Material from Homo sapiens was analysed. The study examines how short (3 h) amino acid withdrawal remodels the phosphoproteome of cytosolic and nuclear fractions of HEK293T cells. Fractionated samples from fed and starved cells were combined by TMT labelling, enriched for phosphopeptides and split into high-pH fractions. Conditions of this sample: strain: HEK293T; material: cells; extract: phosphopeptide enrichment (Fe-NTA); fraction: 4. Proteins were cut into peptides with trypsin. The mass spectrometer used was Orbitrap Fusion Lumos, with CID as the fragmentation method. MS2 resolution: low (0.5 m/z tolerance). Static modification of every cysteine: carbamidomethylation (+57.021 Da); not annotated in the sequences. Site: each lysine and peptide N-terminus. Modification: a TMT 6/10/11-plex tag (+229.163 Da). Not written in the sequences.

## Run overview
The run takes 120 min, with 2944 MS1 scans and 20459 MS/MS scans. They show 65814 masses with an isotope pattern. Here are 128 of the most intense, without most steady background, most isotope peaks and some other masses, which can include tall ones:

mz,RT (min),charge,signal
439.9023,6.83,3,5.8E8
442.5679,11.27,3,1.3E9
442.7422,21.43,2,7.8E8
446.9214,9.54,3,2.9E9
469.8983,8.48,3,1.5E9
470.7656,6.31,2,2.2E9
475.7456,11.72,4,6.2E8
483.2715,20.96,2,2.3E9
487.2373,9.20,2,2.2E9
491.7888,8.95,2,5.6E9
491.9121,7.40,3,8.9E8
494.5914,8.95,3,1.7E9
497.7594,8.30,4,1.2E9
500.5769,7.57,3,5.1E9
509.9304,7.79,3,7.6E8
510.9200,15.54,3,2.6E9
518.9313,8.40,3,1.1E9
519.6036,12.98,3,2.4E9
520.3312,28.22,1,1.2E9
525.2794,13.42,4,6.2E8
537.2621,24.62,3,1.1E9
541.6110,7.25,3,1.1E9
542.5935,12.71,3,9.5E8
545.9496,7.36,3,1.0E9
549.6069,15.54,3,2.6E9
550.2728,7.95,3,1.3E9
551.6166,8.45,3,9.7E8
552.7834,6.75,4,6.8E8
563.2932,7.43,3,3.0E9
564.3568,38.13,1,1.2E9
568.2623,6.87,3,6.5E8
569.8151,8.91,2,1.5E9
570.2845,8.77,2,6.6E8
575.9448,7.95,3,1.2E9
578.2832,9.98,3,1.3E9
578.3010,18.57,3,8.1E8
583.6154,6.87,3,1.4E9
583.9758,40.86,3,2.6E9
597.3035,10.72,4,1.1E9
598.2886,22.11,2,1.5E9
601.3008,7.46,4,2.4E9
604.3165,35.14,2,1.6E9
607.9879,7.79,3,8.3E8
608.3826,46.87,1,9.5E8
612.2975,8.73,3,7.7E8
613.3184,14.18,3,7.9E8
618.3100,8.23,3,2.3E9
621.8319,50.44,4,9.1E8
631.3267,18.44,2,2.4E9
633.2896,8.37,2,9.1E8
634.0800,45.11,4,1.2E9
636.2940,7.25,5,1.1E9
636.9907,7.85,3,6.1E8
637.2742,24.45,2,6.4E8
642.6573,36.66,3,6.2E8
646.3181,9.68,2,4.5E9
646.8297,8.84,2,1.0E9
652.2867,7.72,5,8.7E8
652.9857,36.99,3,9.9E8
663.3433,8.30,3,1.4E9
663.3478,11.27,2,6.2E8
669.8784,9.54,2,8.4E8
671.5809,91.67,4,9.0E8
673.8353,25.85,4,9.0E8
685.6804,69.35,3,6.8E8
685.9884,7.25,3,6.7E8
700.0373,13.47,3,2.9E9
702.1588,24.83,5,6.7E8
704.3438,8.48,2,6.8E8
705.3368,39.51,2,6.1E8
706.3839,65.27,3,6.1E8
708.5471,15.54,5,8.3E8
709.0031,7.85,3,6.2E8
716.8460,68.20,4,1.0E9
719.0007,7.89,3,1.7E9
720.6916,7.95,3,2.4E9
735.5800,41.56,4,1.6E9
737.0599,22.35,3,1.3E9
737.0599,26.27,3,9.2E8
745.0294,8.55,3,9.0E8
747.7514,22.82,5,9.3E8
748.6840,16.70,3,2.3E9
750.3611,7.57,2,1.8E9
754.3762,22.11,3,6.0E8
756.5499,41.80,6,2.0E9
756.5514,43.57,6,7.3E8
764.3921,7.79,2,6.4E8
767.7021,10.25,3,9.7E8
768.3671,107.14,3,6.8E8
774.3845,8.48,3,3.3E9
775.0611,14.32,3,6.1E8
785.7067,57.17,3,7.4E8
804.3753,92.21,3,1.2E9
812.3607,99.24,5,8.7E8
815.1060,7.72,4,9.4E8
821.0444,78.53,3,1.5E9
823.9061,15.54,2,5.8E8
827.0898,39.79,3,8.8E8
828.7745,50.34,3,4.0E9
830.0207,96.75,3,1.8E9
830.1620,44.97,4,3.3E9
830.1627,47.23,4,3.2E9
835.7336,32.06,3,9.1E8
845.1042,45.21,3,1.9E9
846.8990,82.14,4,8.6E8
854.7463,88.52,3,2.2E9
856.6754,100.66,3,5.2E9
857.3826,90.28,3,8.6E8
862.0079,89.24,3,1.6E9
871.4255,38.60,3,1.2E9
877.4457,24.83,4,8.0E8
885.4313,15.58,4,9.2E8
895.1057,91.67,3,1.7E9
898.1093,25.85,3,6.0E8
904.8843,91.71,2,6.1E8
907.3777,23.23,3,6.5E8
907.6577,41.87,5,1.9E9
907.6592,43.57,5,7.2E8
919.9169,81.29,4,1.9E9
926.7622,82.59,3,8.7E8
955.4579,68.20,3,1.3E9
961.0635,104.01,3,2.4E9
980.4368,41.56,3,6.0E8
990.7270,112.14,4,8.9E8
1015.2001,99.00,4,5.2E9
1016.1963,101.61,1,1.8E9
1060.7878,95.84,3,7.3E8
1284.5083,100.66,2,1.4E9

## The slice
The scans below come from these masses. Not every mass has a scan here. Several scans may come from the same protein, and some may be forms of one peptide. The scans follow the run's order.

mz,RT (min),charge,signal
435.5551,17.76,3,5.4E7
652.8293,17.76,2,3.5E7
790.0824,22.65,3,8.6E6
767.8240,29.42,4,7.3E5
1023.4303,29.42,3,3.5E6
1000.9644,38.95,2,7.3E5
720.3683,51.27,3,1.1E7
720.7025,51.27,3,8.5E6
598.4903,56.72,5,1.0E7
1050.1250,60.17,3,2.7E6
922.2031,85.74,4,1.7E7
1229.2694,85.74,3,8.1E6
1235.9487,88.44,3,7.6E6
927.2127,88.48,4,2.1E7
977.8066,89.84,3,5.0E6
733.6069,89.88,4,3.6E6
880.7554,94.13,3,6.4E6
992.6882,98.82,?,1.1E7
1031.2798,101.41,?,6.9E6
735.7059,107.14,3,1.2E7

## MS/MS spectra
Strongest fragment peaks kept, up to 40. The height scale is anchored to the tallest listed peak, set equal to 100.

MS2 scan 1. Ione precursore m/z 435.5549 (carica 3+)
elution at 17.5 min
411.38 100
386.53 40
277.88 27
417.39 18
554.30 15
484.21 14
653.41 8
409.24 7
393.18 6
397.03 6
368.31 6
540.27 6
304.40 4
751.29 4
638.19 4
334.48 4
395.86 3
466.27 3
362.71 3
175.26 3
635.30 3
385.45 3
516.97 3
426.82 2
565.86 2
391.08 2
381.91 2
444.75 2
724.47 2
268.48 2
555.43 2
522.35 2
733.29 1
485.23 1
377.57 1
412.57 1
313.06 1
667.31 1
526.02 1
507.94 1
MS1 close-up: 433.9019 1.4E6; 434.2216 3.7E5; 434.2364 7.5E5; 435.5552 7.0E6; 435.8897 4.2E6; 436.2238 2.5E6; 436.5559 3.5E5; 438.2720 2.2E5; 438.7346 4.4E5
Putative IDs:
1. SS(+79.97)PGIHLER	favoured, 75%
2. S(+79.97)SPGIHLER	outside chance, 25%
Positional isomers that this scan does not fully resolve.
Source protein: Mediator of DNA damage checkpoint protein 1 (MDC1, Q14676)
Fragment ions, assuming the first: 175.26 y1; 417.39 y3; 554.30 y4; 277.88 y4^2; 334.48 y5^2; 362.71 y6^2; 411.38 y7^2; 484.21 b2; 638.19 b4; 751.29 b5; 444.75 b6^2; 565.86 b8^2; 466.27 b2-H2O; 540.27 b4-H3PO4; 653.41 b5-H3PO4; 395.86 b6-H3PO4^2; 516.97 b8-H3PO4^2; 485.23 b2+i; 555.43 y4+i

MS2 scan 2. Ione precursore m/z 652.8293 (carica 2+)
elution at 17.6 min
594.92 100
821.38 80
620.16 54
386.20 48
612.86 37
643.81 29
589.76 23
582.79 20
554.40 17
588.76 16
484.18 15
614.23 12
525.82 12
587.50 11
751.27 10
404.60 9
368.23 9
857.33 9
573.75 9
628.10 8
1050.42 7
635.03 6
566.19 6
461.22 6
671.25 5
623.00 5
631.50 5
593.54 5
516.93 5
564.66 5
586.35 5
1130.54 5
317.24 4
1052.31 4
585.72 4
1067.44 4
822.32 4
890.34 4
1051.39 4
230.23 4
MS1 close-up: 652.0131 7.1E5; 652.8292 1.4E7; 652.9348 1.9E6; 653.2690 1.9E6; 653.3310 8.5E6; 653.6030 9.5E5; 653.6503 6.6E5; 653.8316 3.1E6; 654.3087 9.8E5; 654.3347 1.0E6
Putative IDs:
1. SS(+79.97)PGIHLER	probable, 95%
Source protein: Mediator of DNA damage checkpoint protein 1 (MDC1, Q14676)
Fragment ions: 554.40 y4; 821.38 y7; 317.24 b1; 484.18 b2; 751.27 b5; 1130.54 b8; 890.34 y8-H3PO4; 386.20 b2-H3PO4; 620.16 b4-H2O; 516.93 b8-H3PO4^2; 643.81 prec-H2O^2; 822.32 y7+i

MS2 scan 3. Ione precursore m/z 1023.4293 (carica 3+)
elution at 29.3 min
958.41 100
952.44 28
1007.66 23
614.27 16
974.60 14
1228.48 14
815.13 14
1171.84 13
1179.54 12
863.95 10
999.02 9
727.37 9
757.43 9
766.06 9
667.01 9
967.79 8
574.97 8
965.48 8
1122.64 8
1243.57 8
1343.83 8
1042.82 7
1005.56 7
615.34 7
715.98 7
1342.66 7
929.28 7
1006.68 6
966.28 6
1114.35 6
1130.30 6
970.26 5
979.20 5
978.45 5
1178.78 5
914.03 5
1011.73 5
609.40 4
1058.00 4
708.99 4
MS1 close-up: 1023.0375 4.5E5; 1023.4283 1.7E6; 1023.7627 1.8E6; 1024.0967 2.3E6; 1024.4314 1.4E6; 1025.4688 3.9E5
Putative IDs:
1. SQTTTERDS(+79.97)DT(+79.97)DVEEEELPVENR	uncertain, 55%
2. SQTTT(+79.97)ERDSDT(+79.97)DVEEEELPVENR	outside chance, 10%
3. S(+79.97)QTTTERDSDT(+79.97)DVEEEELPVENR	outside chance, 10%
4. SQTT(+79.97)TERDSDT(+79.97)DVEEEELPVENR	outside chance, 5%
5. another sequence or form	outside chance, 20%
Positional isomers that this scan does not fully resolve.
Source protein: Mediator of DNA damage checkpoint protein 1 (MDC1, Q14676), if the peptide is right
Fragment ions, assuming the first: 614.27 y5; 727.37 y6; 1114.35 y9; 1243.57 y10; 1342.66 y11; 574.97 b8^2; 715.98 b10^2; 863.95 b12^2; 1171.84 b17^2; 1228.48 b18^2; 609.40 b9-H3PO4^2; 667.01 b10-H3PO4^2; 757.43 b11-H3PO4^2; 815.13 b12-H3PO4^2; 929.28 b14-H3PO4^2; 1058.00 b16-H3PO4^2; 1122.64 b17-H3PO4^2; 1178.78 b18-H3PO4^2; 1005.56 a7; 615.34 y5+i

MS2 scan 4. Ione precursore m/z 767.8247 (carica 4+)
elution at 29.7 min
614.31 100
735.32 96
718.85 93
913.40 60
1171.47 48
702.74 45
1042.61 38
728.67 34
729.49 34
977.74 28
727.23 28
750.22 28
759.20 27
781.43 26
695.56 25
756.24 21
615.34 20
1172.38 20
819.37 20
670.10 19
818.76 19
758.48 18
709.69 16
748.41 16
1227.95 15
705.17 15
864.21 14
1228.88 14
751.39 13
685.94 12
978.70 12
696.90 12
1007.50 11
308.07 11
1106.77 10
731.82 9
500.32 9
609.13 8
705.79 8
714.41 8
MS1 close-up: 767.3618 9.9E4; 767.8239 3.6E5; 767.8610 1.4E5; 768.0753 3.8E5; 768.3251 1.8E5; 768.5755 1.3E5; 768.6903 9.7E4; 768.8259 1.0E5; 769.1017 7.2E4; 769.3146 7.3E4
Putative IDs:
1. SQTTTERDS(+79.97)DT(+79.97)DVEEEELPVENR	uncertain, 40%
2. SQTTT(+79.97)ERDS(+79.97)DTDVEEEELPVENR	outside chance, 10%
3. SQTTT(+79.97)ERDSDT(+79.97)DVEEEELPVENR	outside chance, 10%
4. S(+79.97)QT(+79.97)TTERDSDTDVEEEELPVENR	outside chance, 5%
5. another sequence or form	outside chance, 35%
Positional isomers that this scan does not fully resolve.
Source protein: Mediator of DNA damage checkpoint protein 1 (MDC1, Q14676), if the peptide is right
Fragment ions, assuming the first: 614.31 y5; 727.23 y6; 748.41 b5; 913.40 b13^2; 977.74 b14^2; 1042.61 b15^2; 1106.77 b16^2; 1171.47 b17^2; 500.32 y4-NH3; 864.21 b12^2 or b13-H3PO4^2; 1227.95 b18^2 or b19-H3PO4^2; 615.34 y5+i

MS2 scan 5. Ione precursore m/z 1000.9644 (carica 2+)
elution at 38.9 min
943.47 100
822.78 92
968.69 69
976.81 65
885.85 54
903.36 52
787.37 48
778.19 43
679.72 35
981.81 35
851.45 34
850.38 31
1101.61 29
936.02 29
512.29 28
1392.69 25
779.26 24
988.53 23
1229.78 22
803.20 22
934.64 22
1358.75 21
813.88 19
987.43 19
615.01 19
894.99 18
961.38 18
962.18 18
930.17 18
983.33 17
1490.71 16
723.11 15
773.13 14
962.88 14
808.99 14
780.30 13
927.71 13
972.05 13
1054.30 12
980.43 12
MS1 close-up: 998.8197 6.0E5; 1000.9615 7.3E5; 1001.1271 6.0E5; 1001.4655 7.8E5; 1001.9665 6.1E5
Putative IDs:
1. GPGAPGLAHLQESQAGS(+79.97)D	probable, 90%
2. GPGAPGLAHLQES(+79.97)QAGSD	outside chance, 5%
Positional isomers that this scan does not fully resolve.
Source protein: Mediator of DNA damage checkpoint protein 1 (MDC1, Q14676)
Fragment ions, assuming the first: 773.13 y7; 1392.69 y13; 512.29 b4; 850.38 b8; 987.43 b9; 615.01 b11^2; 934.64 b17^2; 803.20 y8-H3PO4; 885.85 b17-H3PO4^2

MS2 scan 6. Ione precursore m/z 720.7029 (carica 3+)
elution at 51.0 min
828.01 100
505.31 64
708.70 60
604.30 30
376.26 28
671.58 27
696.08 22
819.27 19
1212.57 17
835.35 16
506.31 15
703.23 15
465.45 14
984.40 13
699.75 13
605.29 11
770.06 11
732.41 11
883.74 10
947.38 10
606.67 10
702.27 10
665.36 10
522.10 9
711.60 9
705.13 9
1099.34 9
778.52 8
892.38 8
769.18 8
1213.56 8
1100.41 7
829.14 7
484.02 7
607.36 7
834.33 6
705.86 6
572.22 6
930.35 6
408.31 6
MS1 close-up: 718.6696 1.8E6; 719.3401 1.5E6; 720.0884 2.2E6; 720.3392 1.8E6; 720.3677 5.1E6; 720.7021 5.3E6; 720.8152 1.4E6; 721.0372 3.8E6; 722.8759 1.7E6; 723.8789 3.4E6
Putative IDs:
1. SQAS(+79.97)TTVDINTQVEK via the M+1 peak	uncertain, 60%
2. S(+79.97)QASTTVDINTQVEK via the M+1 peak	outside chance, 15%
3. SQAST(+79.97)TVDINTQVEK via the M+1 peak	outside chance, 15%
4. SQASTT(+79.97)VDINTQVEK via the M+1 peak	outside chance, 5%
Positional isomers that this scan does not fully resolve.
Source protein: Mediator of DNA damage checkpoint protein 1 (MDC1, Q14676)
Fragment ions, assuming the first: 376.26 y1; 505.31 y2; 604.30 y3; 732.41 y4; 947.38 y6; 984.40 b7; 1099.34 b8; 1212.57 b9; 606.67 b9^2; 778.52 b12^2; 828.01 b13^2; 892.38 b14^2; 665.36 b11-H3PO4^2; 769.18 b12-H2O^2; 506.31 y2+i; 605.29 y3+i; 1100.41 b8+i; 1213.56 b9+i

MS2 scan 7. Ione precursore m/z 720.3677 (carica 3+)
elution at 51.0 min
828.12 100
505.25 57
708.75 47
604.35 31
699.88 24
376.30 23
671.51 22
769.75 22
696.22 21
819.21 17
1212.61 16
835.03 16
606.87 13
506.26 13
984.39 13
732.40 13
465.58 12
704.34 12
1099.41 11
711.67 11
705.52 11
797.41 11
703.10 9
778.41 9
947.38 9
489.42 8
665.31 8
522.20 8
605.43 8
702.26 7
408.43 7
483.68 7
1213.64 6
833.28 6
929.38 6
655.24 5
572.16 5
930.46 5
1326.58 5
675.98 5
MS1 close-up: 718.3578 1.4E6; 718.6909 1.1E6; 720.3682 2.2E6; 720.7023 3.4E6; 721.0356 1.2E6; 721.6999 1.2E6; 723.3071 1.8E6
Putative IDs:
1. SQAS(+79.97)TTVDINTQVEK	uncertain, 50%
2. SQASTT(+79.97)VDINTQVEK	outside chance, 25%
3. S(+79.97)QASTTVDINTQVEK	outside chance, 15%
4. SQAST(+79.97)TVDINTQVEK	outside chance, 5%
Positional isomers that this scan does not fully resolve.
Source protein: Mediator of DNA damage checkpoint protein 1 (MDC1, Q14676)
Fragment ions, assuming the first: 376.30 y1; 505.25 y2; 604.35 y3; 732.40 y4; 947.38 y6; 984.39 b7; 1099.41 b8; 1212.61 b9; 606.87 b9^2; 1326.58 b10; 778.41 b12^2; 828.12 b13^2; 929.38 y6-H2O; 483.68 b7-H2O^2; 665.31 b11-H3PO4^2 or b4-H2O; 506.26 y2+i; 605.43 y3+i; 1213.64 b9+i

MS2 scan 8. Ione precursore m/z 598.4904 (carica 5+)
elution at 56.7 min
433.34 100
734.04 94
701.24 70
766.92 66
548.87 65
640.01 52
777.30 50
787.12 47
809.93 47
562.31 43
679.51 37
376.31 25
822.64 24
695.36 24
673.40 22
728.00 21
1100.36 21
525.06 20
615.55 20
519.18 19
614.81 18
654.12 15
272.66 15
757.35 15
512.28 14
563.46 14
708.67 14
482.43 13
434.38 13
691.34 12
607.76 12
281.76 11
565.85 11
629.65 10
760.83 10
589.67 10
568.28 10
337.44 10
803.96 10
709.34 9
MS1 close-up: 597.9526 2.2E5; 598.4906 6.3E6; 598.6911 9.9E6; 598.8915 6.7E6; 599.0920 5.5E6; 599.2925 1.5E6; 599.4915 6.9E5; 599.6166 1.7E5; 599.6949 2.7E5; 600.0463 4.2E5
Putative IDs:
1. GPGAPGLAHLQESQAGS(+79.97)DTDVEEGK	uncertain, 50%
2. GPGAPGLAHLQESQAGSDT(+79.97)DVEEGK	outside chance, 35%
3. another sequence or form	outside chance, 15%
Positional isomers that this scan does not fully resolve.
Source protein: Mediator of DNA damage checkpoint protein 1 (MDC1, Q14676)
Fragment ions, assuming the first: 376.31 y1; 433.34 y2; 562.31 y3; 281.76 y3^2; 691.34 y4; 512.28 b4; 614.81 b11^2; 679.51 b12^2; 787.12 b14^2; 822.64 b15^2; 673.40 y10^2 or y4-H2O; 434.38 y2+i; 563.46 y3+i

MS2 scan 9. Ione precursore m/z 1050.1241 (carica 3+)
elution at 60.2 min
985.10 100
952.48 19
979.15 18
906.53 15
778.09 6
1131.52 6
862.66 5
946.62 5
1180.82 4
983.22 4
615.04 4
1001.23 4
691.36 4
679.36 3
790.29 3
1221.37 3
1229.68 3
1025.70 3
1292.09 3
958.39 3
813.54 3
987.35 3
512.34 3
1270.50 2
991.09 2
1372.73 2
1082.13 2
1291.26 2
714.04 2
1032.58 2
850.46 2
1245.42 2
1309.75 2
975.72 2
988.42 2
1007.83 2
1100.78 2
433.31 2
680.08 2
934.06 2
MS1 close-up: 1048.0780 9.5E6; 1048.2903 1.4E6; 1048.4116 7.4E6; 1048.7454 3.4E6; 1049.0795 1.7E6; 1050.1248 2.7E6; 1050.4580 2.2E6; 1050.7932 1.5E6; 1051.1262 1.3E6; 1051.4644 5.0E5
Relative to scan 5, the neutral mass is about 1147.44 Da heavier. Shared peaks include that scan's b4, b8 and b9.
Putative IDs:
1. GPGAPGLAHLQES(+79.97)QAGS(+79.97)DT(+79.97)DVEEGK	probable, 95%
Source protein: Mediator of DNA damage checkpoint protein 1 (MDC1, Q14676)
Fragment ions: 433.31 y2; 691.36 y4; 790.29 y5; 512.34 b4; 850.46 b8; 987.35 b9; 679.36 b12^2; 862.66 b15^2; 1229.68 b21^2; 975.72 y15-H3PO4^2; 714.04 b13-H3PO4^2; 778.09 b14-H3PO4^2; 813.54 b15-H3PO4^2; 983.22 b18-H3PO4^2; 1180.82 b21-H3PO4^2; 1245.42 b22-H3PO4^2; 1309.75 b23-H3PO4^2

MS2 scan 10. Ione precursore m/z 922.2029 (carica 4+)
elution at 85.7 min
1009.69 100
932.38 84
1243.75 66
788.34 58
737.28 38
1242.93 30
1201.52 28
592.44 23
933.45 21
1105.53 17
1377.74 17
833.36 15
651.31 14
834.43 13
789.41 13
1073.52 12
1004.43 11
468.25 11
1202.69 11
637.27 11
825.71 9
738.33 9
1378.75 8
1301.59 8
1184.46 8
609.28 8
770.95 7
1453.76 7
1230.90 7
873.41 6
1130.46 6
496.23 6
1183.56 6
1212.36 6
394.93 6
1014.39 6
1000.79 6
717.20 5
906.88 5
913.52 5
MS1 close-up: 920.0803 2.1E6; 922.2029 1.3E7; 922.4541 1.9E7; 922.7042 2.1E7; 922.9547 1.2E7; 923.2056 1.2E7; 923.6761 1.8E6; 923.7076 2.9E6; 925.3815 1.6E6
Putative IDs:
1. T(+79.97)PEPVVPTAPELQPSTSTDQPVTSEPTSQVTR	probable, 90%
Source protein: Mediator of DNA damage checkpoint protein 1 (MDC1, Q14676)
Fragment ions: 788.34 y7; 394.93 y7^2; 1004.43 y9; 1105.53 y10; 1301.59 y12; 651.31 y12^2; 1009.69 y19^2; 1073.52 y20^2; 1242.93 y23^2; 1377.74 y26^2; 637.27 b3; 833.36 b5; 932.38 b6; 1130.46 b8; 1201.52 b9; 770.95 b12^2; 717.20 b4-NH3; 1183.56 b9-H2O; 609.28 a3; 789.41 y7+i; 933.45 b6+i; 1202.69 b9+i

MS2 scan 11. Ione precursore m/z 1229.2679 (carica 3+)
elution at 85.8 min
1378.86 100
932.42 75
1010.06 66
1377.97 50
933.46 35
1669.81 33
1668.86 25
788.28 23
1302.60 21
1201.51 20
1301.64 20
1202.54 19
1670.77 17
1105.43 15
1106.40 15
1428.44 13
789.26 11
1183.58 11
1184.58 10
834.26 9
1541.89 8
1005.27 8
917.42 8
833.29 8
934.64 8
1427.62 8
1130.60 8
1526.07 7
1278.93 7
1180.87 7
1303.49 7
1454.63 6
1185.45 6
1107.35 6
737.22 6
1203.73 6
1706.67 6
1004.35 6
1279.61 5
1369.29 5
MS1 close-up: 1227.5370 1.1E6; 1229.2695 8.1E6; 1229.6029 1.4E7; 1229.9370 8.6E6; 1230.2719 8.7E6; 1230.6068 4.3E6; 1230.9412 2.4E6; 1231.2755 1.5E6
The same neutral mass as scan 10, at another charge and at about the same time. Shared peaks include scan 10's b6, b8, b9, y7, y9, y10, y12 and y26^2.
Putative IDs:
1. T(+79.97)PEPVVPTAPELQPSTSTDQPVTSEPTSQVTR	probable, 90%
Source protein: Mediator of DNA damage checkpoint protein 1 (MDC1, Q14676)
Fragment ions: 788.28 y7; 1004.35 y9; 1105.43 y10; 1301.64 y12; 1377.97 y26^2; 833.29 b5; 932.42 b6; 1130.60 b8; 1201.51 b9; 1427.62 b11; 1668.86 b13; 1183.58 b9-H2O; 789.26 y7+i; 933.46 b6+i; 1184.58 b9-H2O+i; 1202.54 b9+i

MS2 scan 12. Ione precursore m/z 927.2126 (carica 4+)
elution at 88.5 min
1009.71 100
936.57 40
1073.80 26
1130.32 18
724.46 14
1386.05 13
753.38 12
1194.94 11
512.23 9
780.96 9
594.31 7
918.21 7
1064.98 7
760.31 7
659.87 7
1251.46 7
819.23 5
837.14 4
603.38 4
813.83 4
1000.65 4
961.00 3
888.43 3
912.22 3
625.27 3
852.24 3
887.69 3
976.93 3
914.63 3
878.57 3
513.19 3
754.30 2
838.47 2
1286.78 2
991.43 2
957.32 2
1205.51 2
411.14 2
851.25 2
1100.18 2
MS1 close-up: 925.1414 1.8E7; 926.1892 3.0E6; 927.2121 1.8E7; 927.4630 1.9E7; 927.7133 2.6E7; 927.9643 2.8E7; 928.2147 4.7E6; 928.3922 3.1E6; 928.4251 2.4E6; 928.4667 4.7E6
Putative IDs:
1. T(+79.97)PETVVPTALELQPSTSTDRPVTSEPTSQATR	probable, 85%
2. another sequence or form	outside chance, 15%
Source protein: Mediator of DNA damage checkpoint protein 1 (MDC1, Q14676)
Fragment ions: 760.31 y7; 961.00 y18^2; 1009.71 y19^2; 1073.80 y20^2; 1194.94 y22^2; 1286.78 y24^2; 1386.05 y26^2; 957.32 y27^3; 411.14 b1; 837.14 b5; 936.57 b6; 1205.51 b9; 724.46 b11^2; 780.96 b12^2; 819.23 b5-H2O; 838.47 b6-H3PO4; 1130.32 y21^2 or b19-H2O^2

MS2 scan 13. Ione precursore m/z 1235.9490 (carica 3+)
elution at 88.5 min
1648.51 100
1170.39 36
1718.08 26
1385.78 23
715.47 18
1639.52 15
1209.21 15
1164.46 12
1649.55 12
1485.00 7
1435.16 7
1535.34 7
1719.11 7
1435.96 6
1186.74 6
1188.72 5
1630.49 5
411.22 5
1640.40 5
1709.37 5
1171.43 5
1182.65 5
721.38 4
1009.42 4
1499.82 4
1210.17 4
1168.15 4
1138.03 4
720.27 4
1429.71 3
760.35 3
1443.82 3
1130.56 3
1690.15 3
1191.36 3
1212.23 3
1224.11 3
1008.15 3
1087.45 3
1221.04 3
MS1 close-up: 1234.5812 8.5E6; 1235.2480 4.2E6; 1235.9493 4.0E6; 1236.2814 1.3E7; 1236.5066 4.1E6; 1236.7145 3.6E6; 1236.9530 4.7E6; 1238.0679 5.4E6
The same neutral mass as scan 12, in a different charge state and at about the same time. Recurring here: that scan's b1, y7, y19^2 and y26^2.
Putative IDs:
1. T(+79.97)PETVVPTALELQPSTSTDRPVTSEPTSQATR	probable, 90%
Source protein: Mediator of DNA damage checkpoint protein 1 (MDC1, Q14676)
Fragment ions: 760.35 y7; 715.47 y13^2; 1009.42 y19^2; 1385.78 y26^2; 1435.16 y27^2; 1485.00 y28^2; 1535.34 y29^2; 1648.51 y31^2; 411.22 b1; 1639.52 y31-H2O^2; 720.27 b4-H2O; 1168.15 b20-H3PO4^2

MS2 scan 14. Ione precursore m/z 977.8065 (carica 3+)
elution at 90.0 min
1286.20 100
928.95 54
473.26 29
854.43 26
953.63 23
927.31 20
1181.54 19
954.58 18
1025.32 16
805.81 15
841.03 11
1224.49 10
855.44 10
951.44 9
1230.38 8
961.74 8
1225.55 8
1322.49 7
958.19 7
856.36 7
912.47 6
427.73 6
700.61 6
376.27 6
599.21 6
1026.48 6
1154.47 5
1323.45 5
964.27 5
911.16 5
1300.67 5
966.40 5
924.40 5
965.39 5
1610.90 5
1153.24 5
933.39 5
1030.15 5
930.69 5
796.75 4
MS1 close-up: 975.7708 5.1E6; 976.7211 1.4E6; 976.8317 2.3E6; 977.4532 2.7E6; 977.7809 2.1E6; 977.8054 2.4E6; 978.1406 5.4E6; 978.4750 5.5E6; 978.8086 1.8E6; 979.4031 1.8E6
Putative IDs:
1. QDGS(+79.97)QEAPEAPLSSELEPFHPK	secure, 99%
Source protein: Mediator of DNA damage checkpoint protein 1 (MDC1, Q14676)
Fragment ions: 376.27 y1; 473.26 y2; 854.43 y5; 427.73 y5^2; 805.81 y12^2; 841.03 y13^2; 1025.32 b7; 1322.49 b10; 599.21 b4-H3PO4; 927.31 b7-H3PO4; 1224.49 b10-H3PO4; 1181.54 b20-H3PO4^2 or y20-H3PO4^2; 1230.38 y20^2 or b20^2; 855.44 y5+i; 1026.48 b7+i; 1323.45 b10+i

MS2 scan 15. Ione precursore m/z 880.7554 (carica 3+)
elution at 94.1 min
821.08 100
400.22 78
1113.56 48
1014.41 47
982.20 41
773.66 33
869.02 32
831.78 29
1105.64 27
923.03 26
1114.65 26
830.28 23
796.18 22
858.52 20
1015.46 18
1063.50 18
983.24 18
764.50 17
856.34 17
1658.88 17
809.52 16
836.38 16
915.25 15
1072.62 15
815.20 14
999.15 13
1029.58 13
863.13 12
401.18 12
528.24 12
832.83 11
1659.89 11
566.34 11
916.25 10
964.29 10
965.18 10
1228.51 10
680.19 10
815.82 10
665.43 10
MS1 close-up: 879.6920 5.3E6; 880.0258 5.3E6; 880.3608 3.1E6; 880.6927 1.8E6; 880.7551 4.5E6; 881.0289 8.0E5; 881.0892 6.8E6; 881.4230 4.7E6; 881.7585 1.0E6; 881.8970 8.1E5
Putative IDs:
1. ENLTDLVVDTDTLGES(+79.97)TQPQR	uncertain, 50%
2. ENLTDLVVDTDTLGEST(+79.97)QPQR	outside chance, 35%
Positional isomers that this scan does not fully resolve.
Source protein: Mediator of DNA damage checkpoint protein 1 (MDC1, Q14676)
Fragment ions, assuming the first: 400.22 y3; 528.24 y4; 796.18 y6; 982.20 y8; 863.13 y15^2; 915.25 b6; 1014.41 b7; 1113.56 b8; 1228.51 b9; 665.43 b10^2; 773.66 b12^2; 1658.88 b13; 830.28 b13^2; 858.52 b14^2; 923.03 b15^2; 964.29 y8-H2O; 821.08 b13-H2O^2; 764.50 y13^2 or b12-H2O^2; 401.18 y3+i; 916.25 b6+i; 983.24 y8+i; 1015.46 b7+i; 1114.65 b8+i; 1659.89 b13+i

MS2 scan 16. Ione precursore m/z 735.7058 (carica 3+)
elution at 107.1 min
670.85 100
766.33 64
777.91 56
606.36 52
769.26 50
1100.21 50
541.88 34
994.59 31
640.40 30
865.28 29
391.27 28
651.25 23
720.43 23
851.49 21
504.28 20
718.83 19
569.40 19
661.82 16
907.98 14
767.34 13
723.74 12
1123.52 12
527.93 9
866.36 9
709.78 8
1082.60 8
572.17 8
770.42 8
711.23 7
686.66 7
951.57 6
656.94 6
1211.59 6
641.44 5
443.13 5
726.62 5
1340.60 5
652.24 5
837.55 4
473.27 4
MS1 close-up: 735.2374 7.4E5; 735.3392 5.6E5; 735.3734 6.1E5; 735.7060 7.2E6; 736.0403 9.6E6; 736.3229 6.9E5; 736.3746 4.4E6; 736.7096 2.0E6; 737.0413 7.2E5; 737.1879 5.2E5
Putative IDs:
1. LLLAEDS(-18.01)EEEVDFLSER	uncertain, 60%
2. LLLAED(-18.01)SEEEVDFLSER	outside chance, 25%
3. LLLAEDSE(-18.01)EEVDFLSER	outside chance, 5%
Positional isomers that this scan does not fully resolve.
Source protein: Mediator of DNA damage checkpoint protein 1 (MDC1, Q14676)
Fragment ions, assuming the first: 391.27 y3; 504.28 y4; 651.25 y5; 766.33 y6; 865.28 y7; 994.59 y8; 1123.52 y9; 718.83 y12^2; 569.40 b3; 640.40 b4; 1082.60 b8; 541.88 b8^2; 1211.59 b9; 606.36 b9^2; 1340.60 b10; 670.85 b10^2; 720.43 b11^2; 777.91 b12^2; 851.49 b13^2; 907.98 b14^2; 951.57 b15^2; 709.78 y12-H2O^2; 641.44 b4+i; 767.34 y6+i; 866.36 y7+i

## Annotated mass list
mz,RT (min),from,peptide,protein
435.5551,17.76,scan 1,SS(+79.97)PGIHLER (site uncertain),MDC1
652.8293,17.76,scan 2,SS(+79.97)PGIHLER,MDC1
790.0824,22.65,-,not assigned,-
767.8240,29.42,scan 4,SQTTTERDS(+79.97)DT(+79.97)DVEEEELPVENR (only a guess),"MDC1, if the peptide is right"
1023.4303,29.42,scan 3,SQTTTERDS(+79.97)DT(+79.97)DVEEEELPVENR (uncertain),"MDC1, if the peptide is right"
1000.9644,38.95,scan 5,GPGAPGLAHLQESQAGS(+79.97)D (site uncertain),MDC1
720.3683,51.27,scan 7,SQAS(+79.97)TTVDINTQVEK (site uncertain),MDC1
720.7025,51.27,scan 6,SQAS(+79.97)TTVDINTQVEK via the M+1 peak (site uncertain),MDC1
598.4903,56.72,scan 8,GPGAPGLAHLQESQAGS(+79.97)DTDVEEGK (site uncertain),MDC1
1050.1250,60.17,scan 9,GPGAPGLAHLQES(+79.97)QAGS(+79.97)DT(+79.97)DVEEGK,MDC1
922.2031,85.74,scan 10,T(+79.97)PEPVVPTAPELQPSTSTDQPVTSEPTSQVTR,MDC1
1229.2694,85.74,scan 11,T(+79.97)PEPVVPTAPELQPSTSTDQPVTSEPTSQVTR,MDC1
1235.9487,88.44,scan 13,T(+79.97)PETVVPTALELQPSTSTDRPVTSEPTSQATR,MDC1
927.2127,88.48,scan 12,T(+79.97)PETVVPTALELQPSTSTDRPVTSEPTSQATR,MDC1
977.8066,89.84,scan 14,QDGS(+79.97)QEAPEAPLSSELEPFHPK,MDC1
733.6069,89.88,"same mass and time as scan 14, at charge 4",QDGS(+79.97)QEAPEAPLSSELEPFHPK,MDC1
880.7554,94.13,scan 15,ENLTDLVVDTDTLGES(+79.97)TQPQR (site uncertain),MDC1
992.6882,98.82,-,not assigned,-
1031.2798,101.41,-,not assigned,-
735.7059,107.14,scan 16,LLLAEDS(-18.01)EEEVDFLSER (site uncertain),MDC1

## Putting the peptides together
- Scans 1, 2, 5, 6, 7, 8, 9, 10, 11, 12, 13, 14, 15 and 16: 9 peptides of Mediator of DNA damage checkpoint protein 1 (MDC1, Q14676). These scans cover residues 162-178, 360-384, 504-527, 643-663, 1083-1104, 1157-1188 and 1198-1229 of its 2089 residues. Scans 3 and 4 may belong here too.